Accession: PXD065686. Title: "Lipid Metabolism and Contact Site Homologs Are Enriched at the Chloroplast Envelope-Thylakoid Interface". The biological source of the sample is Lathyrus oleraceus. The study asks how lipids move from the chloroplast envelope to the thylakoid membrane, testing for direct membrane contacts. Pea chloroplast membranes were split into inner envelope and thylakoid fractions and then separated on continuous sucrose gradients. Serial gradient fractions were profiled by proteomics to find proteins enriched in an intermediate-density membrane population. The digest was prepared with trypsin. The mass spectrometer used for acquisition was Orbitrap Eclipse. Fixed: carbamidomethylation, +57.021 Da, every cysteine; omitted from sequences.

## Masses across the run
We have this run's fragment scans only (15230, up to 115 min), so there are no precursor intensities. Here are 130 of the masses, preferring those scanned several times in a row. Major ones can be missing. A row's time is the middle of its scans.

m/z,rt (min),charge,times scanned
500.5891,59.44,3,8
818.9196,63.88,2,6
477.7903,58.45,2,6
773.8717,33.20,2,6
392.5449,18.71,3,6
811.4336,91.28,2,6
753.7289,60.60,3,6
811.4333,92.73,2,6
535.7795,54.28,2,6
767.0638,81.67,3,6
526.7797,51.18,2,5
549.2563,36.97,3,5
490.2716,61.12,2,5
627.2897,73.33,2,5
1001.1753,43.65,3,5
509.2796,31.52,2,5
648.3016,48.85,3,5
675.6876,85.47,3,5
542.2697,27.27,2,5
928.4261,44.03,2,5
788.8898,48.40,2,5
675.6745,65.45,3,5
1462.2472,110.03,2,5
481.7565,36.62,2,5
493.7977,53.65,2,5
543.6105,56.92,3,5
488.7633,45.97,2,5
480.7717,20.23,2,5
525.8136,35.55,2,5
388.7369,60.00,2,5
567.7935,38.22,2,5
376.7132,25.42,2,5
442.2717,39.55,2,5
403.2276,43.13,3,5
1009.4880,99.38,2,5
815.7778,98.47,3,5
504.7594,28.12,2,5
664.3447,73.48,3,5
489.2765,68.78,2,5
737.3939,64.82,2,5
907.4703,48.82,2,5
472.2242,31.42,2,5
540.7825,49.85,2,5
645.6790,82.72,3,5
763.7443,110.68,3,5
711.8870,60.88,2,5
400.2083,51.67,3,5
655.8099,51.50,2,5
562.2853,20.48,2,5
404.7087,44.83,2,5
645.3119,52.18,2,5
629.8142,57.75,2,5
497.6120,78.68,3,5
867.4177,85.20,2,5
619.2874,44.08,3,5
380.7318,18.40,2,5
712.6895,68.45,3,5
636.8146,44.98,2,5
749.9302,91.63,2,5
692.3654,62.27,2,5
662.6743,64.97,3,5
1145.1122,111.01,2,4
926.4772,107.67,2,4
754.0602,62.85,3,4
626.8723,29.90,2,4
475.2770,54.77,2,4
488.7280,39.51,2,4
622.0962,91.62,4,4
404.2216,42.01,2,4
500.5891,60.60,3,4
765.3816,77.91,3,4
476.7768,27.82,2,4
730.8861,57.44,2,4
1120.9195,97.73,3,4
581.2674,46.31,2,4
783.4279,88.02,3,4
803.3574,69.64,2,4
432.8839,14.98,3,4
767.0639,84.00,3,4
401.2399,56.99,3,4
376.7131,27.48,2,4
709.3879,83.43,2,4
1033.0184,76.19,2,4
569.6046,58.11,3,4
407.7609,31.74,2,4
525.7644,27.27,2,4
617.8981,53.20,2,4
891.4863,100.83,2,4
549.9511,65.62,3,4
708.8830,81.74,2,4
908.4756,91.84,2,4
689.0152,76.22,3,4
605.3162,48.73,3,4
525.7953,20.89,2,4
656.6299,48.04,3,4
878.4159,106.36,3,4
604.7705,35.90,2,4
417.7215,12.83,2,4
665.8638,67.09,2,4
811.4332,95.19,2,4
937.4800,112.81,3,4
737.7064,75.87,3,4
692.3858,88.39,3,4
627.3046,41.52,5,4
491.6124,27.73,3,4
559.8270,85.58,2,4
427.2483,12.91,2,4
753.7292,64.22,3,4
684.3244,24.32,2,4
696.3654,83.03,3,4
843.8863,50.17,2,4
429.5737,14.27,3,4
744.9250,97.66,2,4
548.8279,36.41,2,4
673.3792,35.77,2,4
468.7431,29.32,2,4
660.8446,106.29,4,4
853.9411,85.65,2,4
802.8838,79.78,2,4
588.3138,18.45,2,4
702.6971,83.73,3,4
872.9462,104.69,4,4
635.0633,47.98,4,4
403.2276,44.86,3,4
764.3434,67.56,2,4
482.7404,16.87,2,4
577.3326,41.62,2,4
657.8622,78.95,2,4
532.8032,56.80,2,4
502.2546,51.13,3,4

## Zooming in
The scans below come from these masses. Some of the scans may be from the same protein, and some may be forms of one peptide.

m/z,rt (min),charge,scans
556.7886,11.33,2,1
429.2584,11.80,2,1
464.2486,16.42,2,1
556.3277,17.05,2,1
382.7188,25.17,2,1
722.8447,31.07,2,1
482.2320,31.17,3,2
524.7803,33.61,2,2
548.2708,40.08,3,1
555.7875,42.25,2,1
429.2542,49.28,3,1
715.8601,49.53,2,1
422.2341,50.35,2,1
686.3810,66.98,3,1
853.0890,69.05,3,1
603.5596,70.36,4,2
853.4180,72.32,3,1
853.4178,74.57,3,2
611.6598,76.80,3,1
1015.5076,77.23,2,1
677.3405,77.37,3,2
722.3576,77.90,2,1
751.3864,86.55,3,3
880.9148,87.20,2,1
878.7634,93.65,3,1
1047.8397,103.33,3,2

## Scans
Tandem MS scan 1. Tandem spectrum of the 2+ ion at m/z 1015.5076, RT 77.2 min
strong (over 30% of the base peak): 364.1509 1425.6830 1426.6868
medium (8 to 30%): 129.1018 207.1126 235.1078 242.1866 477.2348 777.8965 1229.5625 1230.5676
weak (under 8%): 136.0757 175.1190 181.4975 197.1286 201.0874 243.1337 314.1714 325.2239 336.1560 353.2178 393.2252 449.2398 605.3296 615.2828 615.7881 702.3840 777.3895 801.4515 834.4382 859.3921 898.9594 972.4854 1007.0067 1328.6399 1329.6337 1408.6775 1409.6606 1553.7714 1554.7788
Marked peaks:
ion	m/z
y1	175.1190
y3	393.2252
y7	859.3921
y8	972.4854
y10	1229.5625
y10++	615.2828
y11	1328.6399
y12	1425.6830
y13	1553.7714
y13++	777.3895
b2	235.1078
b3	364.1509
b4	477.2348
b5	605.3296
b6	702.3840
b7	801.4515
a2	207.1126
a3	336.1560
a4	449.2398
internal-PV	197.1286
internal-AE	201.0874
internal-LK	242.1866
internal-EL	243.1337
internal-AEL	314.1714
internal-KPV	325.2239
imm. Y	136.0757
y10 13C	1230.5676
Rank 1: YAELKPVPCLTYSDAFR
Estimated probability: 0.99
From: Thylakoid membrane protein slr0575 (KIW84_011567, A0A9D5BFD0)

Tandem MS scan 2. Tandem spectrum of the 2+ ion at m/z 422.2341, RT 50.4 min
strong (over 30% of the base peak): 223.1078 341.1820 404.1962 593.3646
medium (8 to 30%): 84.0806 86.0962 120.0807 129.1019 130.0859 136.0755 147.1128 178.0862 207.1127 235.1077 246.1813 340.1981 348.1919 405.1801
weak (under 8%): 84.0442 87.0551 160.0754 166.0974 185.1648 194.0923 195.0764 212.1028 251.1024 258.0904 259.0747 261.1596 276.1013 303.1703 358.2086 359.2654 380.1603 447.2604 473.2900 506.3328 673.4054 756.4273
Marked peaks:
ion	m/z
y1	147.1128
y2	246.1813
y3	359.2654
y4	506.3328
y5	593.3646
y6	756.4273
b2	251.1024
y1-H2O	129.1019
y1-NH3	130.0859
a2	223.1078
internal-SF-CO	207.1127
internal-SF	235.1077
internal-FL	261.1596
internal-SFL	348.1919
internal-SFLV	447.2604
imm. K-NH3	84.0806
imm. L/I	86.0962
imm. F	120.0807
imm. Y	136.0755
Rank 1: SYSFLVK
Estimated probability: 0.99
From: monogalactosyldiacylglycerol synthase (KIW84_060695, A0A9D4W2X5)

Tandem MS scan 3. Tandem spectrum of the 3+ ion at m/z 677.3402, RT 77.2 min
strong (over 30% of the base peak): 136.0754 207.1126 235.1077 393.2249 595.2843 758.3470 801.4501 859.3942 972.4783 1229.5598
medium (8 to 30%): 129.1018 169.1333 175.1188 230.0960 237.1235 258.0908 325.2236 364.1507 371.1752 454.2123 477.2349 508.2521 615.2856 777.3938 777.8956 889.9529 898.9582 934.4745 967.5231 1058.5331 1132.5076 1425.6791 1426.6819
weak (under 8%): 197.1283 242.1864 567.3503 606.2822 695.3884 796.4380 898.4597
The same neutral mass as scan 1, at another charge and at about the same time. The peaks in common include scan 1's y1, y3, y7, y8, y10, y10++, y12 and y13++.
Marked peaks:
ion	m/z
y1	175.1188
y3	393.2249
y4	508.2521
y5	595.2843
y6	758.3470
y7	859.3942
y8	972.4783
y9	1132.5076
y10	1229.5598
y10++	615.2856
y12	1425.6791
y13++	777.3938
y15++	898.4597
b2	235.1077
b3	364.1507
b4	477.2349
b7	801.4501
b9	1058.5331
y10-H2O++	606.2822
a2	207.1126
internal-PV-CO	169.1333
internal-PV	197.1283
internal-PC-CO	230.0960
internal-LK	242.1864
internal-PC	258.0908
internal-KPV	325.2236
internal-PCL	371.1752
internal-PVPC	454.2123
imm. Y	136.0754
y13++ 13C	777.8956
y15++ 13C	898.9582
y12 13C	1426.6819
Rank 1: YAELKPVPCLTYSDAFR
Estimated probability: 0.99
From: Thylakoid membrane protein slr0575 (KIW84_011567, A0A9D5BFD0)

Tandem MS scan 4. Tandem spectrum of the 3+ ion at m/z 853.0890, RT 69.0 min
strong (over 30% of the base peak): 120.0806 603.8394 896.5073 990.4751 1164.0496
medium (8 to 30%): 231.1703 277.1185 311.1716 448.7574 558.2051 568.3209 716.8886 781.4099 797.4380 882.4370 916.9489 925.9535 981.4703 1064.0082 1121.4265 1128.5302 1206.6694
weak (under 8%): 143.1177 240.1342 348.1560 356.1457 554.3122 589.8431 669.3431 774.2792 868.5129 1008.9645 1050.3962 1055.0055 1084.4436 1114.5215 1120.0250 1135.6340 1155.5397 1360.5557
Marked peaks:
ion	m/z
y2	231.1703
b6	669.3431
b7	797.4380
b8	896.5073
b8++	448.7574
b11	1135.6340
b11++	568.3209
b12	1206.6694
b12++	603.8394
b14++	716.8886
b15++	781.4099
b17++	882.4370
b18++	925.9535
b19++	990.4751
b20++	1064.0082
b21++	1128.5302
b22++	1164.0496
b18-H2O++	916.9489
b19-H2O++	981.4703
b20-H2O++	1055.0055
b21-NH3++	1120.0250
b22-NH3++	1155.5397
a8	868.5129
internal-PAA	240.1342
internal-EF	277.1185
internal-PAAA	311.1716
internal-FEA	348.1560
internal-PEE	356.1457
internal-PEESD	558.2051
imm. F	120.0806
Rank 1: LRGNNNKVPAAAPEESDSEFEAVI
Estimated probability: 0.99
From: Uncharacterized protein (KIW84_040770, A0A9D5AKI6)

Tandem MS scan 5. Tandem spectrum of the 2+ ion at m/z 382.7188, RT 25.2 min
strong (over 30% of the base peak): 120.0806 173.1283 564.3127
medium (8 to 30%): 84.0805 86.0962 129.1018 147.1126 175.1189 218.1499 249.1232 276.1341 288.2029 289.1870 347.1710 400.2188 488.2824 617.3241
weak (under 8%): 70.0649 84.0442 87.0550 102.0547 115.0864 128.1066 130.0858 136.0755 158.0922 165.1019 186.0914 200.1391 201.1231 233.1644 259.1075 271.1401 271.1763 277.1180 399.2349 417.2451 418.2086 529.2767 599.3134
Marked peaks:
ion	m/z
y1	147.1126
y2	218.1499
y3	289.1870
y4	417.2451
y5	564.3127
b2	201.1231
y1-H2O	129.1018
y1-NH3	130.0858
y2-H2O	200.1391
y3-H2O	271.1763
y4-H2O	399.2349
y4-NH3	400.2188
b5-H2O	529.2767
a2	173.1283
internal-QAA	271.1401
internal-FQ	276.1341
internal-FQA	347.1710
internal-FQAA	418.2086
imm. Q-NH3	84.0442
imm. K-NH3	84.0805
imm. L/I	86.0962
imm. F	120.0806
Rank 1: SLFQAAK
Estimated probability: 0.99
From: Ftsh-like protease (ftsh11, Q6A167)

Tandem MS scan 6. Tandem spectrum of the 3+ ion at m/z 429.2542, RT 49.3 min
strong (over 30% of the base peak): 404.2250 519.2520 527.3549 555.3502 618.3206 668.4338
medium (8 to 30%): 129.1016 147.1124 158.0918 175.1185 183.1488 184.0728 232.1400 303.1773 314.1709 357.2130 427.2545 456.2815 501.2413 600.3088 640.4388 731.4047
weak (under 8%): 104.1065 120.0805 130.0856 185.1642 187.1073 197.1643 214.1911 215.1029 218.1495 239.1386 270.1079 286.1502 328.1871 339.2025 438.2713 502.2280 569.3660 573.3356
Marked peaks:
ion	m/z
y1	175.1185
y2	232.1400
y3	303.1773
y4	404.2250
y5	519.2520
y6	618.3206
y7	731.4047
b3	357.2130
b4	456.2815
b5	555.3502
b6	668.4338
y1-NH3	158.0918
y3-NH3	286.1502
y5-H2O	501.2413
y5-NH3	502.2280
y6-H2O	600.3088
b3-H2O	339.2025
b4-H2O	438.2713
a2	214.1911
a5	527.3549
a6	640.4388
internal-DV-CO	187.1073
internal-DV	215.1029
internal-DVV	314.1709
internal-IDV	328.1871
internal-IDVV	427.2545
Rank 1: KIDVVIVDTAGR
Estimated probability: 0.99
From: signal-recognition-particle GTPase (KIW84_031312, A0A9D4XQV9)

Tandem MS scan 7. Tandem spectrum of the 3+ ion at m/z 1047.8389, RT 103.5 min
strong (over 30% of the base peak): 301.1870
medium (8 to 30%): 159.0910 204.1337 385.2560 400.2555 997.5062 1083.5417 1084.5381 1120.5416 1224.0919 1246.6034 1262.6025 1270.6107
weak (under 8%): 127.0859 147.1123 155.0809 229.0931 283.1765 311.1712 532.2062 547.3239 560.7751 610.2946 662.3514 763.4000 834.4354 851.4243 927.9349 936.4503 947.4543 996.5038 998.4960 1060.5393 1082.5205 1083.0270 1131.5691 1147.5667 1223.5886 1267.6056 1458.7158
Marked peaks: none made
Rank 1: not identified
Several fragments fit a peptide of similar m/z: GPLENLADHLSDPVNNNAWSYATNFVPGK/3 at m/z 1047.51, with y1 147.1123, b2 155.0809, y2 204.1337, y3 301.1870, y4 400.2555, y5 547.3239, b9 947.4543, b10 1060.5393, y10 1083.5417, b11 1147.5667, b12 1262.6025, b14 1458.7158

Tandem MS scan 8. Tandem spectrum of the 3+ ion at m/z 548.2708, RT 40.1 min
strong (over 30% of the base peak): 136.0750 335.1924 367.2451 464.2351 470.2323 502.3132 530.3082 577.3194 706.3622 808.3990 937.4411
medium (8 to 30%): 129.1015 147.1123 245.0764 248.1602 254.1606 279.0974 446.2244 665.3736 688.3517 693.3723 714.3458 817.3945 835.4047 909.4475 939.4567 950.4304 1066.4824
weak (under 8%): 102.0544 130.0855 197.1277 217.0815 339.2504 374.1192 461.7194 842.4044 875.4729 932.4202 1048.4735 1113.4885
Marked peaks:
ion	m/z
y1	147.1123
y2	248.1602
y3	335.1924
y4	464.2351
y5	577.3194
y6	706.3622
y7	835.4047
y8	950.4304
y9	1113.4885
b2	254.1606
b3	367.2451
b4	530.3082
b5	693.3723
b6	808.3990
b7	937.4411
b8	1066.4824
y1-H2O	129.1015
y1-NH3	130.0855
y4-H2O	446.2244
y6-H2O	688.3517
y7-H2O	817.3945
y8-H2O	932.4202
b8-H2O	1048.4735
a3	339.2504
a4	502.3132
a5	665.3736
a7	909.4475
internal-ES	217.0815
internal-DE	245.0764
internal-YD	279.0974
internal-DEE	374.1192
imm. E	102.0544
imm. Y	136.0750
Rank 1: RPIYYDEEIESTK
Estimated probability: 0.99
From: a variant or close relative of Uncharacterized protein (KIW84_040770, A0A9D5AKI6)

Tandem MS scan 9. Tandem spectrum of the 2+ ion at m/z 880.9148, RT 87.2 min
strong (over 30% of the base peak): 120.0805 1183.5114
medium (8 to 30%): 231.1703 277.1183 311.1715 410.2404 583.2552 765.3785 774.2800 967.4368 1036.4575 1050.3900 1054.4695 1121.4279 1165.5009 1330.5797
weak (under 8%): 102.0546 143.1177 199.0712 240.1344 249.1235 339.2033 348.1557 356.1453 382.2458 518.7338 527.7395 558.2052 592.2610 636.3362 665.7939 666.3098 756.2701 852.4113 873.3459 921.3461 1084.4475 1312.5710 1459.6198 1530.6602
Against scan 4, this peptide measures about 796.43 Da lighter. Shared peaks include that scan's y2. Moved by the same mass: scan 4's b11 to 339.2033 (b4 here), b12 to 410.2404 (b5 here).
Marked peaks:
ion	m/z
y2	231.1703
b4	339.2033
b5	410.2404
b7	636.3362
b8	765.3785
b9	852.4113
b10	967.4368
b11	1054.4695
b12	1183.5114
b13	1330.5797
b14	1459.6198
b15	1530.6602
b11-H2O	1036.4575
b12-H2O	1165.5009
b13-H2O	1312.5710
a5	382.2458
internal-PAA	240.1344
internal-EF-CO	249.1235
internal-EF	277.1183
internal-PAAA	311.1715
internal-FEA	348.1557
internal-PEE	356.1453
internal-PEESD	558.2052
imm. E	102.0546
imm. F	120.0805
Rank 1: VPAAAPEESDSEFEAVI
Estimated probability: 0.65
Other possibilities: PVAAAPEESDSEFEAVI (prob. 0.35)
From: Uncharacterized protein (KIW84_040770, A0A9D5AKI6), if the peptide is right

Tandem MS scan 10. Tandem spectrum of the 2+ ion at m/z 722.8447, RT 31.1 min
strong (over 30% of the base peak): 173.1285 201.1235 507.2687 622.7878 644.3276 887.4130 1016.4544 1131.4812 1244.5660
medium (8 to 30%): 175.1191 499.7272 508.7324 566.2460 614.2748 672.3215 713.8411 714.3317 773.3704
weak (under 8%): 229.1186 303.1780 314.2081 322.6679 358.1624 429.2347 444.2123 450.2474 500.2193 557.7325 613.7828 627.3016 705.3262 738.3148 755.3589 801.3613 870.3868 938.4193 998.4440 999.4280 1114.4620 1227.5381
Marked peaks:
ion	m/z
y1	175.1191
y2	303.1780
y3	450.2474
y4	507.2687
y5	644.3276
y6	773.3704
y7	887.4130
y7++	444.2123
y8	1016.4544
y8++	508.7324
y9	1131.4812
y9++	566.2460
y10	1244.5660
y10++	622.7878
b2	201.1235
b3	314.2081
b4	429.2347
b6	672.3215
b7	801.3613
b8	938.4193
y5-NH3	627.3016
y6-H2O	755.3589
y7-NH3	870.3868
y8-H2O	998.4440
y8-NH3	999.4280
y8-H2O++	499.7272
y8-NH3++	500.2193
y9-NH3	1114.4620
y9-NH3++	557.7325
y10-NH3	1227.5381
y10-H2O++	613.7828
y10-NH3++	614.2748
a2	173.1285
prec-H2O++	713.8411
prec-NH3++	714.3317
internal-LD	229.1186
internal-LDE	358.1624
Rank 1: TVLDENEHGFQR
Estimated probability: 0.99
From: Uncharacterized protein (KIW84_040770, A0A9D5AKI6)

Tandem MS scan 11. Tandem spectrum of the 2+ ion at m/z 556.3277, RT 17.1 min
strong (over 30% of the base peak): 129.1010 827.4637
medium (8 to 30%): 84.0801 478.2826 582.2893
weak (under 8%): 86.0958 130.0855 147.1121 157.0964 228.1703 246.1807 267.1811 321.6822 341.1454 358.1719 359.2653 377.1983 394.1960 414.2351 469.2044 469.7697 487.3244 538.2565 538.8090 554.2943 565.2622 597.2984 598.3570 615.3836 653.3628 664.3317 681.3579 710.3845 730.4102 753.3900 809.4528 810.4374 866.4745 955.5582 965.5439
Marked peaks:
ion	m/z
y1	147.1121
y2	246.1807
y3	359.2653
y4	487.3244
y5	615.3836
y6	730.4102
y7	827.4637
y7++	414.2351
y8	955.5582
y8++	478.2826
b2	157.0964
b7	753.3900
b7++	377.1983
b8	866.4745
b9	965.5439
y1-NH3	130.0855
y2-H2O	228.1703
y5-NH3	598.3570
y7-H2O	809.4528
y7-NH3	810.4374
y8-NH3++	469.7697
b3-H2O	267.1811
a2	129.1010
internal-PDQ	341.1454
internal-PDQQ	469.2044
internal-PDQQL	582.2893
internal-PDQQLV	681.3579
imm. K-NH3	84.0801
imm. L/I	86.0958
Rank 1: GVKPDQQLVK
Estimated probability: 0.99
From: signal-recognition-particle GTPase (KIW84_031312, A0A9D4XQV9)

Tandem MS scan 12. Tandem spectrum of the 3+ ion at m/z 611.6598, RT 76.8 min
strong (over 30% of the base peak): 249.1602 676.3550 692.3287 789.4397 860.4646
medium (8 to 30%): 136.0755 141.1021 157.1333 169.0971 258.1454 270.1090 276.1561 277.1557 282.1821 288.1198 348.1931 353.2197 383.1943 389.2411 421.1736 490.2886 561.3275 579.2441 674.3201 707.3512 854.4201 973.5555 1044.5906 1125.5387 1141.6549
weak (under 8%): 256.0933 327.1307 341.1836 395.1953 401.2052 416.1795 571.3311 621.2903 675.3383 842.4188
Marked peaks: none made
Rank 1: not identified

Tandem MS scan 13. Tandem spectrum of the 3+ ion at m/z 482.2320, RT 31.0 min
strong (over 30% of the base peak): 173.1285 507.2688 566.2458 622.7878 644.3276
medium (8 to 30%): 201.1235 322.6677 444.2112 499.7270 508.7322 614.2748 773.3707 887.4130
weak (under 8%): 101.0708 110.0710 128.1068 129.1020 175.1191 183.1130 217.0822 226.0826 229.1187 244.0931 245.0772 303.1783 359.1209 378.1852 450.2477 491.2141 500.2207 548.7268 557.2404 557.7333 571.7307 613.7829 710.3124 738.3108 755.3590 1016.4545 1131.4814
Same neutral mass as scan 10, at another charge and at about the same time. Recurring here: that scan's y6, y7, y7++, y8, y8++, y9, y9++ and y10++.
Marked peaks:
ion	m/z
y1	175.1191
y2	303.1783
y3	450.2477
y4	507.2688
y5	644.3276
y5++	322.6677
y6	773.3707
y7	887.4130
y7++	444.2112
y8	1016.4545
y8++	508.7322
y9	1131.4814
y9++	566.2458
y10++	622.7878
b2	201.1235
y6-H2O	755.3590
y6-H2O++	378.1852
y8-H2O++	499.7270
y8-NH3++	500.2207
y9-H2O++	557.2404
y9-NH3++	557.7333
y10-H2O++	613.7829
y10-NH3++	614.2748
b2-H2O	183.1130
a2	173.1285
internal-DE-CO	217.0822
internal-EN-H2O	226.0826
internal-LD	229.1187
internal-EN	244.0931
internal-DE	245.0772
internal-DEN	359.1209
imm. Q	101.0708
imm. H	110.0710
Rank 1: TVLDENEHGFQR
Estimated probability: 0.99
From: Uncharacterized protein (KIW84_040770, A0A9D5AKI6)

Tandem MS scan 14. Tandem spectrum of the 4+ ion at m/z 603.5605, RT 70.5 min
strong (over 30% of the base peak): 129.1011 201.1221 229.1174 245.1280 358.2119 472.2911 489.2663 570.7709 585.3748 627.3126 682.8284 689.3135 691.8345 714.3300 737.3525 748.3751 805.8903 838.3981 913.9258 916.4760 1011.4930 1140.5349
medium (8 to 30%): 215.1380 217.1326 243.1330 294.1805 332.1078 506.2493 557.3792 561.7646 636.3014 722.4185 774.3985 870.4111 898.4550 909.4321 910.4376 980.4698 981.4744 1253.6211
Marked peaks: none made
Rank 1: no peptide assigned
Several fragments fit a peptide of similar m/z: LDVEQELAATTM[Oxidation]PSSAK/3 at m/z 602.96, with b2 229.1174, y5 489.2663, y6 636.3014, b6 714.3300, y7 737.3525, y8 838.3981, b8 898.4550, y9 909.4321, y10 980.4698

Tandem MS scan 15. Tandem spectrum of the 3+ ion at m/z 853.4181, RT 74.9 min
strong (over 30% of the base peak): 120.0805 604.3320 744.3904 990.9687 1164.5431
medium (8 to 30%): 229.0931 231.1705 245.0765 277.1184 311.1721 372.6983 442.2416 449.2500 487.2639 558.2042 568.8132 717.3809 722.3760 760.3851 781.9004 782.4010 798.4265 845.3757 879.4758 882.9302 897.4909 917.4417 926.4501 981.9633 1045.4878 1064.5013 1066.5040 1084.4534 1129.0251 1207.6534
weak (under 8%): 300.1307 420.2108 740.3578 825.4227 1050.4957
Relative to scan 4, this peptide measures about 0.99 Da heavier. The peaks in common include scan 4's y2. Moved by the same mass, divided by the ion's charge: that scan's b7 to 798.4265, b8 to 897.4909, b8++ to 449.2500, b11++ to 568.8132, b12 to 1207.6534.
Marked peaks:
ion	m/z
y2	231.1705
b4	442.2416
b7	798.4265
b8	897.4909
b8++	449.2500
b11++	568.8132
b12	1207.6534
b12++	604.3320
b14++	717.3809
b15++	781.9004
b16++	825.4227
b17++	882.9302
b18++	926.4501
b19++	990.9687
b20++	1064.5013
b21++	1129.0251
b22++	1164.5431
y20-NH3++	1050.4957
b8-H2O	879.4758
b18-H2O++	917.4417
b19-H2O++	981.9633
internal-NN	229.0931
internal-EF	277.1184
internal-PAAA	311.1721
internal-PEESD	558.2042
imm. F	120.0805
b15++ 13C	782.4010
Rank 1: LRGN[Deamidated]NNKVPAAAPEESDSEFEAVI
Estimated probability: 0.80
Other possibilities: LRGNN[Deamidated]NKVPAAAPEESDSEFEAVI (prob. 0.05); LRGNNN[Deamidated]KVPAAAPEESDSEFEAVI (prob. 0.05)
From: Uncharacterized protein (KIW84_040770, A0A9D5AKI6)

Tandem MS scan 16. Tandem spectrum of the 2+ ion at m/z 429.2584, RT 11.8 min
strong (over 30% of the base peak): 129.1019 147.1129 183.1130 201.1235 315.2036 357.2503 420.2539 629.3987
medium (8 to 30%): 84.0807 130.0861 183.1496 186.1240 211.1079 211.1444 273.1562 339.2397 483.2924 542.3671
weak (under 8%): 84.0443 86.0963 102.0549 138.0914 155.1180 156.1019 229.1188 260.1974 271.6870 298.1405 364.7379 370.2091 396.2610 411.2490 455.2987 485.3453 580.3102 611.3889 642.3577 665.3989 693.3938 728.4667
Marked peaks:
ion	m/z
y1	147.1129
y2	260.1974
y3	357.2503
y4	485.3453
y5	542.3671
y5++	271.6870
y6	629.3987
y6++	315.2036
y7	728.4667
y7++	364.7379
b2	229.1188
y1-H2O	129.1019
y1-NH3	130.0861
y3-H2O	339.2397
y6-H2O	611.3889
b2-H2O	211.1079
b3-H2O	298.1405
b6-H2O	580.3102
b7-H2O	693.3938
a1	102.0549
a2	201.1235
prec-H2O++	420.2539
internal-PI-CO	183.1496
internal-GK	186.1240
internal-PI	211.1444
internal-SGK	273.1562
internal-SGKP	370.2091
internal-GKPI	396.2610
imm. E-H2O	84.0443
imm. K-NH3	84.0807
imm. L/I	86.0963
Rank 1: EVSGKPIK
Estimated probability: 0.99
From: signal-recognition-particle GTPase (KIW84_031312, A0A9D4XQV9)

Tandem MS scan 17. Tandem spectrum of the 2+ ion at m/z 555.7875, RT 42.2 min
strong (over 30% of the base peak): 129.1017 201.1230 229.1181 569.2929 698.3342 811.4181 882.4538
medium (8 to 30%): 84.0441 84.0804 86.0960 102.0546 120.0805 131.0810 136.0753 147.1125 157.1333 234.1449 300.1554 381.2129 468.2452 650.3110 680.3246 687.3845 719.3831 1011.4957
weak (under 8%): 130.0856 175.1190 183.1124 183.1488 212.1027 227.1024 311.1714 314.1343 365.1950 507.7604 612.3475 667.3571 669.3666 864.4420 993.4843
Marked peaks:
ion	m/z
y1	147.1125
y2	234.1449
y3	381.2129
y4	468.2452
y5	569.2929
y6	698.3342
y7	811.4181
y8	882.4538
y9	1011.4957
b2	229.1181
b3	300.1554
y1-H2O	129.1017
y1-NH3	130.0856
y6-H2O	680.3246
y8-H2O	864.4420
y9-H2O	993.4843
a2	201.1230
imm. E-H2O	84.0441
imm. K-NH3	84.0804
imm. L/I	86.0960
imm. E	102.0546
imm. F	120.0805
Rank 1: VEALETSFSK
Estimated probability: 0.99
From: CBM20 domain-containing protein (KIW84_021965, A0A9D5B621)

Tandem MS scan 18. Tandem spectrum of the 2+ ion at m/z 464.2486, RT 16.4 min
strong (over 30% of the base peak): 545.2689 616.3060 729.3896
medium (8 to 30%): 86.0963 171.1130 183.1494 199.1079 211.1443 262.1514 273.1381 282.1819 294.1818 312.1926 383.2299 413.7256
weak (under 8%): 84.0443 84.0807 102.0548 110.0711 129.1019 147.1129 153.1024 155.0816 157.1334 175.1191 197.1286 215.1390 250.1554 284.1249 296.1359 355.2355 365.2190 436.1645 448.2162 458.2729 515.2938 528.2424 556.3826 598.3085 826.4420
Marked peaks:
ion	m/z
y1	175.1191
y2	262.1514
y4	448.2162
y5	545.2689
y5++	273.1381
y6	616.3060
y7	729.3896
y8	826.4420
y8++	413.7256
b2	199.1079
b3	312.1926
b4	383.2299
y5-NH3	528.2424
b3-H2O	294.1818
b4-H2O	365.2190
a2	171.1130
a4	355.2355
internal-PG	155.0816
internal-PL-CO	183.1494
internal-PL	211.1443
internal-PLA	282.1819
internal-PGE	284.1249
imm. E-H2O	84.0443
imm. L/I	86.0963
imm. E	102.0548
Rank 1: TPLAPGESR
Estimated probability: 0.99
From: Uncharacterized protein (KIW84_062899, A0A9D5A8W3)

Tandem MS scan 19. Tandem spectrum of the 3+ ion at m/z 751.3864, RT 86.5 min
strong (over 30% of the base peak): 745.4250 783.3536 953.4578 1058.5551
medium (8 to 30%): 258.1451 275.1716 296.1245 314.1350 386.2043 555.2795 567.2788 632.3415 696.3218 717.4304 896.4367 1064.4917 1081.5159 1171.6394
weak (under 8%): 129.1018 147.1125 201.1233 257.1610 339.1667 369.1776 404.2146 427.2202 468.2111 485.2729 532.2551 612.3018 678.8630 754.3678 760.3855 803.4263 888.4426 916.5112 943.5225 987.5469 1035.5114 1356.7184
Marked peaks:
ion	m/z
y1	147.1125
y2	275.1716
y3	404.2146
y4	567.2788
y5	696.3218
y6	783.3536
y7	896.4367
y8	953.4578
y9	1081.5159
y13++	754.3678
b5	485.2729
b6	632.3415
b7	745.4250
b9	943.5225
b10	1058.5551
b11	1171.6394
b13	1356.7184
b13++	678.8630
y1-H2O	129.1018
y2-H2O	257.1610
y2-NH3	258.1451
y3-H2O	386.2043
y9-NH3	1064.4917
y9-H2O++	532.2551
a7	717.4304
internal-LS	201.1233
internal-PTD-H2O	296.1245
internal-PTD	314.1350
internal-IPTD	427.2202
internal-PTDLQ	555.2795
internal-PTDLQG	612.3018
Rank 1: KGVEAFIPTDLQGLSEYEQK
Estimated probability: 0.99
From: malate dehydrogenase (nemdh, O81609)

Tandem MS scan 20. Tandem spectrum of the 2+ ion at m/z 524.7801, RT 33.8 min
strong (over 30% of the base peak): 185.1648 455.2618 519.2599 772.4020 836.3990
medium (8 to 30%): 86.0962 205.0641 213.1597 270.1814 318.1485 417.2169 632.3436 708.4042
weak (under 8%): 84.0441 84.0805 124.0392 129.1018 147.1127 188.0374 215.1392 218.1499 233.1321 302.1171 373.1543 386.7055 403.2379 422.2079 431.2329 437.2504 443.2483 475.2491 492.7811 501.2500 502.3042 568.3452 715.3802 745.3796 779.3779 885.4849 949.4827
Marked peaks:
ion	m/z
y1	147.1127
y2	218.1499
y4	422.2079
y5	519.2599
y6	632.3436
y7	779.3779
y8	836.3990
y9	949.4827
y9++	475.2491
b2	213.1597
b3	270.1814
b4	417.2169
y1-H2O	129.1018
y5-CH4SO	455.2618
y6-CH4SO	568.3452
y7-CH4SO	715.3802
y8-CH4SO	772.4020
y9-CH4SO	885.4849
y9-CH4SO++	443.2483
a2	185.1648
prec-CH4SO++	492.7811
internal-GM[Oxidation]	205.0641
internal-PGM[Oxidation]	302.1171
internal-LGM[Oxidation]	318.1485
internal-PGM[Oxidation]A	373.1543
internal-LGM[Oxidation]I	431.2329
imm. K-NH3	84.0805
imm. L/I	86.0962
Rank 1: VLGM[Oxidation]IPGM[Oxidation]AK
Estimated probability: 0.99
From: signal-recognition-particle GTPase (KIW84_031312, A0A9D4XQV9)

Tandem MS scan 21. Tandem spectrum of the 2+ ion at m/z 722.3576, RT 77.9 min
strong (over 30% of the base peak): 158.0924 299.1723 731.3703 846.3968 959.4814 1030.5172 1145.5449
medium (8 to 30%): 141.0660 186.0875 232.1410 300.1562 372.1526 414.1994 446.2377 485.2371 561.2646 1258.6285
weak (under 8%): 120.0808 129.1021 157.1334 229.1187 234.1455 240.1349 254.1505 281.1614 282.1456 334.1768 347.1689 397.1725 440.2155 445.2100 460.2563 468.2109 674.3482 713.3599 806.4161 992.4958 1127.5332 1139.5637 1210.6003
Marked peaks:
ion	m/z
y2	232.1410
y3	347.1689
y4	446.2377
y5	561.2646
y6	674.3482
y7	731.3703
y8	846.3968
y9	959.4814
y10	1030.5172
y11	1145.5449
y12	1258.6285
b2	186.0875
b3	299.1723
b4	414.1994
b5	485.2371
y11-H2O	1127.5332
b3-H2O	281.1614
b3-NH3	282.1456
b4-NH3	397.1725
b5-NH3	468.2109
a2	158.0924
internal-ID	229.1187
internal-AID	300.1562
Rank 1: NAIDALDGLDVDGR
Estimated probability: 0.99
From: RRM domain-containing protein (KIW84_030064, A0A9D5AYW5)

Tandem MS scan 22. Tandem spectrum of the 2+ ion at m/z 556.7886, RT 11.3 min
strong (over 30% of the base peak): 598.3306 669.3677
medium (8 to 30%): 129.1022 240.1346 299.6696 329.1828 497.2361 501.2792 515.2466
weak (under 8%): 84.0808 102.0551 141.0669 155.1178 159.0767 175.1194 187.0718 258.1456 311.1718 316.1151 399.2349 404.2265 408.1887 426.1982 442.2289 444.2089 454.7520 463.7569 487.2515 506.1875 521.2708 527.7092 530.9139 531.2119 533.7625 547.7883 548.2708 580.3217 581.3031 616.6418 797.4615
Marked peaks:
ion	m/z
y1	175.1194
y4	404.2265
y5	501.2792
y6	598.3306
y6++	299.6696
y7	669.3677
y8	797.4615
y8++	399.2349
y9++	463.7569
y10++	521.2708
b2	187.0718
b3	316.1151
b4	444.2089
b5	515.2466
y6-H2O	580.3217
y6-NH3	581.3031
y9-H2O++	454.7520
b4-H2O	426.1982
b5-H2O	497.2361
a2	159.0767
a5	487.2515
prec-H2O++	547.7883
prec-NH3++	548.2708
internal-EK-H2O	240.1346
internal-EK	258.1456
internal-EKA-H2O	311.1718
internal-EKA	329.1828
imm. K-NH3	84.0808
imm. E	102.0551
Rank 1: ADEKAPPGTAR
Estimated probability: 0.99
From: signal-recognition-particle GTPase (KIW84_031312, A0A9D4XQV9)

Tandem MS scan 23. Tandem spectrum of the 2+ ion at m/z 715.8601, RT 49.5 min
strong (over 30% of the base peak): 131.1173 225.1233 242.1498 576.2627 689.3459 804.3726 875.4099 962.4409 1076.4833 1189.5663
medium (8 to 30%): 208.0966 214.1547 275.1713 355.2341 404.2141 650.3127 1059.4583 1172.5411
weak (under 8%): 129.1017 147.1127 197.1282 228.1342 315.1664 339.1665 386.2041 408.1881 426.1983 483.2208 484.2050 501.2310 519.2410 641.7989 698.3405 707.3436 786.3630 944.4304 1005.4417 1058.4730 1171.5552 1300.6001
Marked peaks:
ion	m/z
y1	147.1127
y3	275.1713
y4	404.2141
y5	519.2410
y6	576.2627
y7	689.3459
y8	804.3726
y9	875.4099
y10	962.4409
y11	1076.4833
y12	1189.5663
b2	242.1498
b3	355.2341
y1-H2O	129.1017
y4-H2O	386.2041
y5-H2O	501.2310
y8-H2O	786.3630
y10-H2O	944.4304
y11-H2O	1058.4730
y11-NH3	1059.4583
y12-H2O	1171.5552
y12-NH3	1172.5411
y13-NH3	1300.6001
y13-H2O++	650.3127
b2-NH3	225.1233
a2	214.1547
prec-NH3++	707.3436
internal-LN	228.1342
internal-LNS	315.1664
Rank 1: LQLNSADLGDEGAK
Estimated probability: 0.99
From: Protein NLRC3 (KIW84_023345, A0A9D4YDX6)

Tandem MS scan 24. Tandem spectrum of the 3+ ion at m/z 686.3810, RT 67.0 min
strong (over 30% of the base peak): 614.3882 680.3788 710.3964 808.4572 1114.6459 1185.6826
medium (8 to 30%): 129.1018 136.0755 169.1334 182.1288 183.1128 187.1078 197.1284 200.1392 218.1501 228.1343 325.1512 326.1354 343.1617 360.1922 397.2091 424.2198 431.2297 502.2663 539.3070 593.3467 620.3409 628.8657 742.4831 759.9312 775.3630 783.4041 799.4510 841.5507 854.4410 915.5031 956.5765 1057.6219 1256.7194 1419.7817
Marked peaks:
ion	m/z
y2	218.1501
y6	614.3882
y7	742.4831
y8	841.5507
y9	956.5765
y10	1057.6219
y11	1114.6459
y12	1185.6826
y12++	593.3467
y13	1256.7194
y13++	628.8657
y14	1419.7817
y14++	710.3964
y15++	759.9312
y16++	808.4572
y18++	915.5031
b2	228.1343
b3	343.1617
y1-H2O	129.1018
y16-H2O++	799.4510
b3-H2O	325.1512
b3-NH3	326.1354
b4-H2O	424.2198
b6-H2O	620.3409
b7-H2O	783.4041
b8-H2O	854.4410
a2	200.1392
prec-H2O+++	680.3788
internal-VP-CO	169.1334
internal-SV	187.1078
internal-VP	197.1284
internal-PVY	360.1922
internal-PVYA	431.2297
internal-PVYAA	502.2663
imm. Y	136.0755
Rank 1: QVDVPVYAAGTDVKPSVIAK
Estimated probability: 0.99
From: signal-recognition-particle GTPase (KIW84_031312, A0A9D4XQV9)

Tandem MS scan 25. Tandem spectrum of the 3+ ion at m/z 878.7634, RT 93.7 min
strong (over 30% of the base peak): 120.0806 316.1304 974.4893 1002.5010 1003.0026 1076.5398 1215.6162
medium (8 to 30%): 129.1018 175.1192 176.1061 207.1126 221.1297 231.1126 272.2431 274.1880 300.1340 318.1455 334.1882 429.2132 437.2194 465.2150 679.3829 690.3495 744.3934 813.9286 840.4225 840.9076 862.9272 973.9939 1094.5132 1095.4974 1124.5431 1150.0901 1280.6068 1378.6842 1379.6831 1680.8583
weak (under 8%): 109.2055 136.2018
Marked peaks:
ion	m/z
y1	175.1192
y2	274.1880
y5	679.3829
y9	1095.4974
y11	1280.6068
y12	1379.6831
y12++	690.3495
y15++	840.9076
y18++	974.4893
y19++	1003.0026
y20++	1076.5398
b2-H2O	231.1126
b3-H2O	318.1455
b4-H2O	465.2150
a2	221.1297
imm. F	120.0806
Rank 1: FTSFFGPGITAEVGKGEN[Deamidated]DLYEVR
Estimated probability: 0.80
From: Thylakoid membrane protein slr0575 (KIW84_011567, A0A9D5BFD0), if the peptide is right

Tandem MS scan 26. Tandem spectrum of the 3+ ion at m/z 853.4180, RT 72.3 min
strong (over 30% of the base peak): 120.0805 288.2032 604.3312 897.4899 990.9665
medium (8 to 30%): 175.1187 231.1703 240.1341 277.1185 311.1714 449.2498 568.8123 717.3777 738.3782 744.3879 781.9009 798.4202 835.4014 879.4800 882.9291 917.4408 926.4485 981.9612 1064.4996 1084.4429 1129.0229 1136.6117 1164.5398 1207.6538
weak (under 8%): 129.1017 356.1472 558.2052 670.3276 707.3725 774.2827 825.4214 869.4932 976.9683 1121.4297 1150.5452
Marked peaks:
ion	m/z
y2	231.1703
b6	670.3276
b7	798.4202
b8	897.4899
b8++	449.2498
b11	1136.6117
b11++	568.8123
b12	1207.6538
b12++	604.3312
b14++	717.3777
b15++	781.9009
b16++	825.4214
b17++	882.9291
b18++	926.4485
b19++	990.9665
b20++	1064.4996
b21++	1129.0229
b22++	1164.5398
b8-H2O	879.4800
b18-H2O++	917.4408
b19-H2O++	981.9612
a8	869.4932
internal-PAA	240.1341
internal-EF	277.1185
internal-PAAA	311.1714
internal-PEE	356.1472
internal-PEESD	558.2052
imm. F	120.0805
Rank 1: LRGNNN[Deamidated]KVPAAAPEESDSEFEAVI
Estimated probability: 0.35
Other possibilities: LRGNN[Deamidated]NKVPAAAPEESDSEFEAVI (prob. 0.25); LRGN[Deamidated]NNKVPAAAPEESDSEFEAVI (prob. 0.25)
From: Uncharacterized protein (KIW84_040770, A0A9D5AKI6)

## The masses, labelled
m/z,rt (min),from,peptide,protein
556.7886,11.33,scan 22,ADEKAPPGTAR,signal-recognition-particle GTPase (A0A9D4XQV9)
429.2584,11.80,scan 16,EVSGKPIK,signal-recognition-particle GTPase (A0A9D4XQV9)
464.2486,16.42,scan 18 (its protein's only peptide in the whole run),TPLAPGESR,Uncharacterized protein (A0A9D5A8W3) (rests on one peptide)
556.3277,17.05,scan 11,GVKPDQQLVK,signal-recognition-particle GTPase (A0A9D4XQV9)
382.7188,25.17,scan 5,SLFQAAK,ftsh11
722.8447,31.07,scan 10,TVLDENEHGFQR,Uncharacterized protein (A0A9D5AKI6)
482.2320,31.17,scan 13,TVLDENEHGFQR,Uncharacterized protein (A0A9D5AKI6)
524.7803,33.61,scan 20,VLGM[Oxidation]IPGM[Oxidation]AK,signal-recognition-particle GTPase (A0A9D4XQV9)
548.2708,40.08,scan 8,RPIYYDEEIESTK,a variant or close relative of Uncharacterized protein (A0A9D5AKI6)
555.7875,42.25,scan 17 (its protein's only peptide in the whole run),VEALETSFSK,CBM20 domain-containing protein (A0A9D5B621) (rests on one peptide)
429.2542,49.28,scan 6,KIDVVIVDTAGR,signal-recognition-particle GTPase (A0A9D4XQV9)
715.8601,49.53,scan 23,LQLNSADLGDEGAK,Protein NLRC3 (A0A9D4YDX6)
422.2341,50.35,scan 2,SYSFLVK,monogalactosyldiacylglycerol synthase (A0A9D4W2X5)
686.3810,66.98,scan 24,QVDVPVYAAGTDVKPSVIAK,signal-recognition-particle GTPase (A0A9D4XQV9)
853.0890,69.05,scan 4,LRGNNNKVPAAAPEESDSEFEAVI,Uncharacterized protein (A0A9D5AKI6)
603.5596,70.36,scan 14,not assigned,-
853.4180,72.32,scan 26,LRGNNN[Deamidated]KVPAAAPEESDSEFEAVI (site uncertain),Uncharacterized protein (A0A9D5AKI6)
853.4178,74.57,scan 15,LRGN[Deamidated]NNKVPAAAPEESDSEFEAVI (site uncertain),Uncharacterized protein (A0A9D5AKI6)
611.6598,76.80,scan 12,not assigned,-
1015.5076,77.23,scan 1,YAELKPVPCLTYSDAFR,Thylakoid membrane protein slr0575 (A0A9D5BFD0)
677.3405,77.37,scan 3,YAELKPVPCLTYSDAFR,Thylakoid membrane protein slr0575 (A0A9D5BFD0)
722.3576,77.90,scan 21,NAIDALDGLDVDGR,RRM domain-containing protein (A0A9D5AYW5)
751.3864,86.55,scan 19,KGVEAFIPTDLQGLSEYEQK,nemdh
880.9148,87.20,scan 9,VPAAAPEESDSEFEAVI (uncertain),"Uncharacterized protein (A0A9D5AKI6), if the peptide is right"
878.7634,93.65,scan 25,FTSFFGPGITAEVGKGEN[Deamidated]DLYEVR (uncertain),"Thylakoid membrane protein slr0575 (A0A9D5BFD0), if the peptide is right"
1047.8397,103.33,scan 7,not assigned,-

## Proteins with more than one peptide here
- Scans 4, 8, 10, 13, 15 and 26: 3 peptides of Uncharacterized protein (KIW84_040770, A0A9D5AKI6) or of its close relatives. Scan 9 may belong here too.
- Scans 6, 11, 16, 20, 22 and 24: 6 peptides of signal-recognition-particle GTPase (KIW84_031312, A0A9D4XQV9). These scans cover residues 138-147, 224-243, 253-264, 334-341, 419-428 and 521-531 of its 561 residues.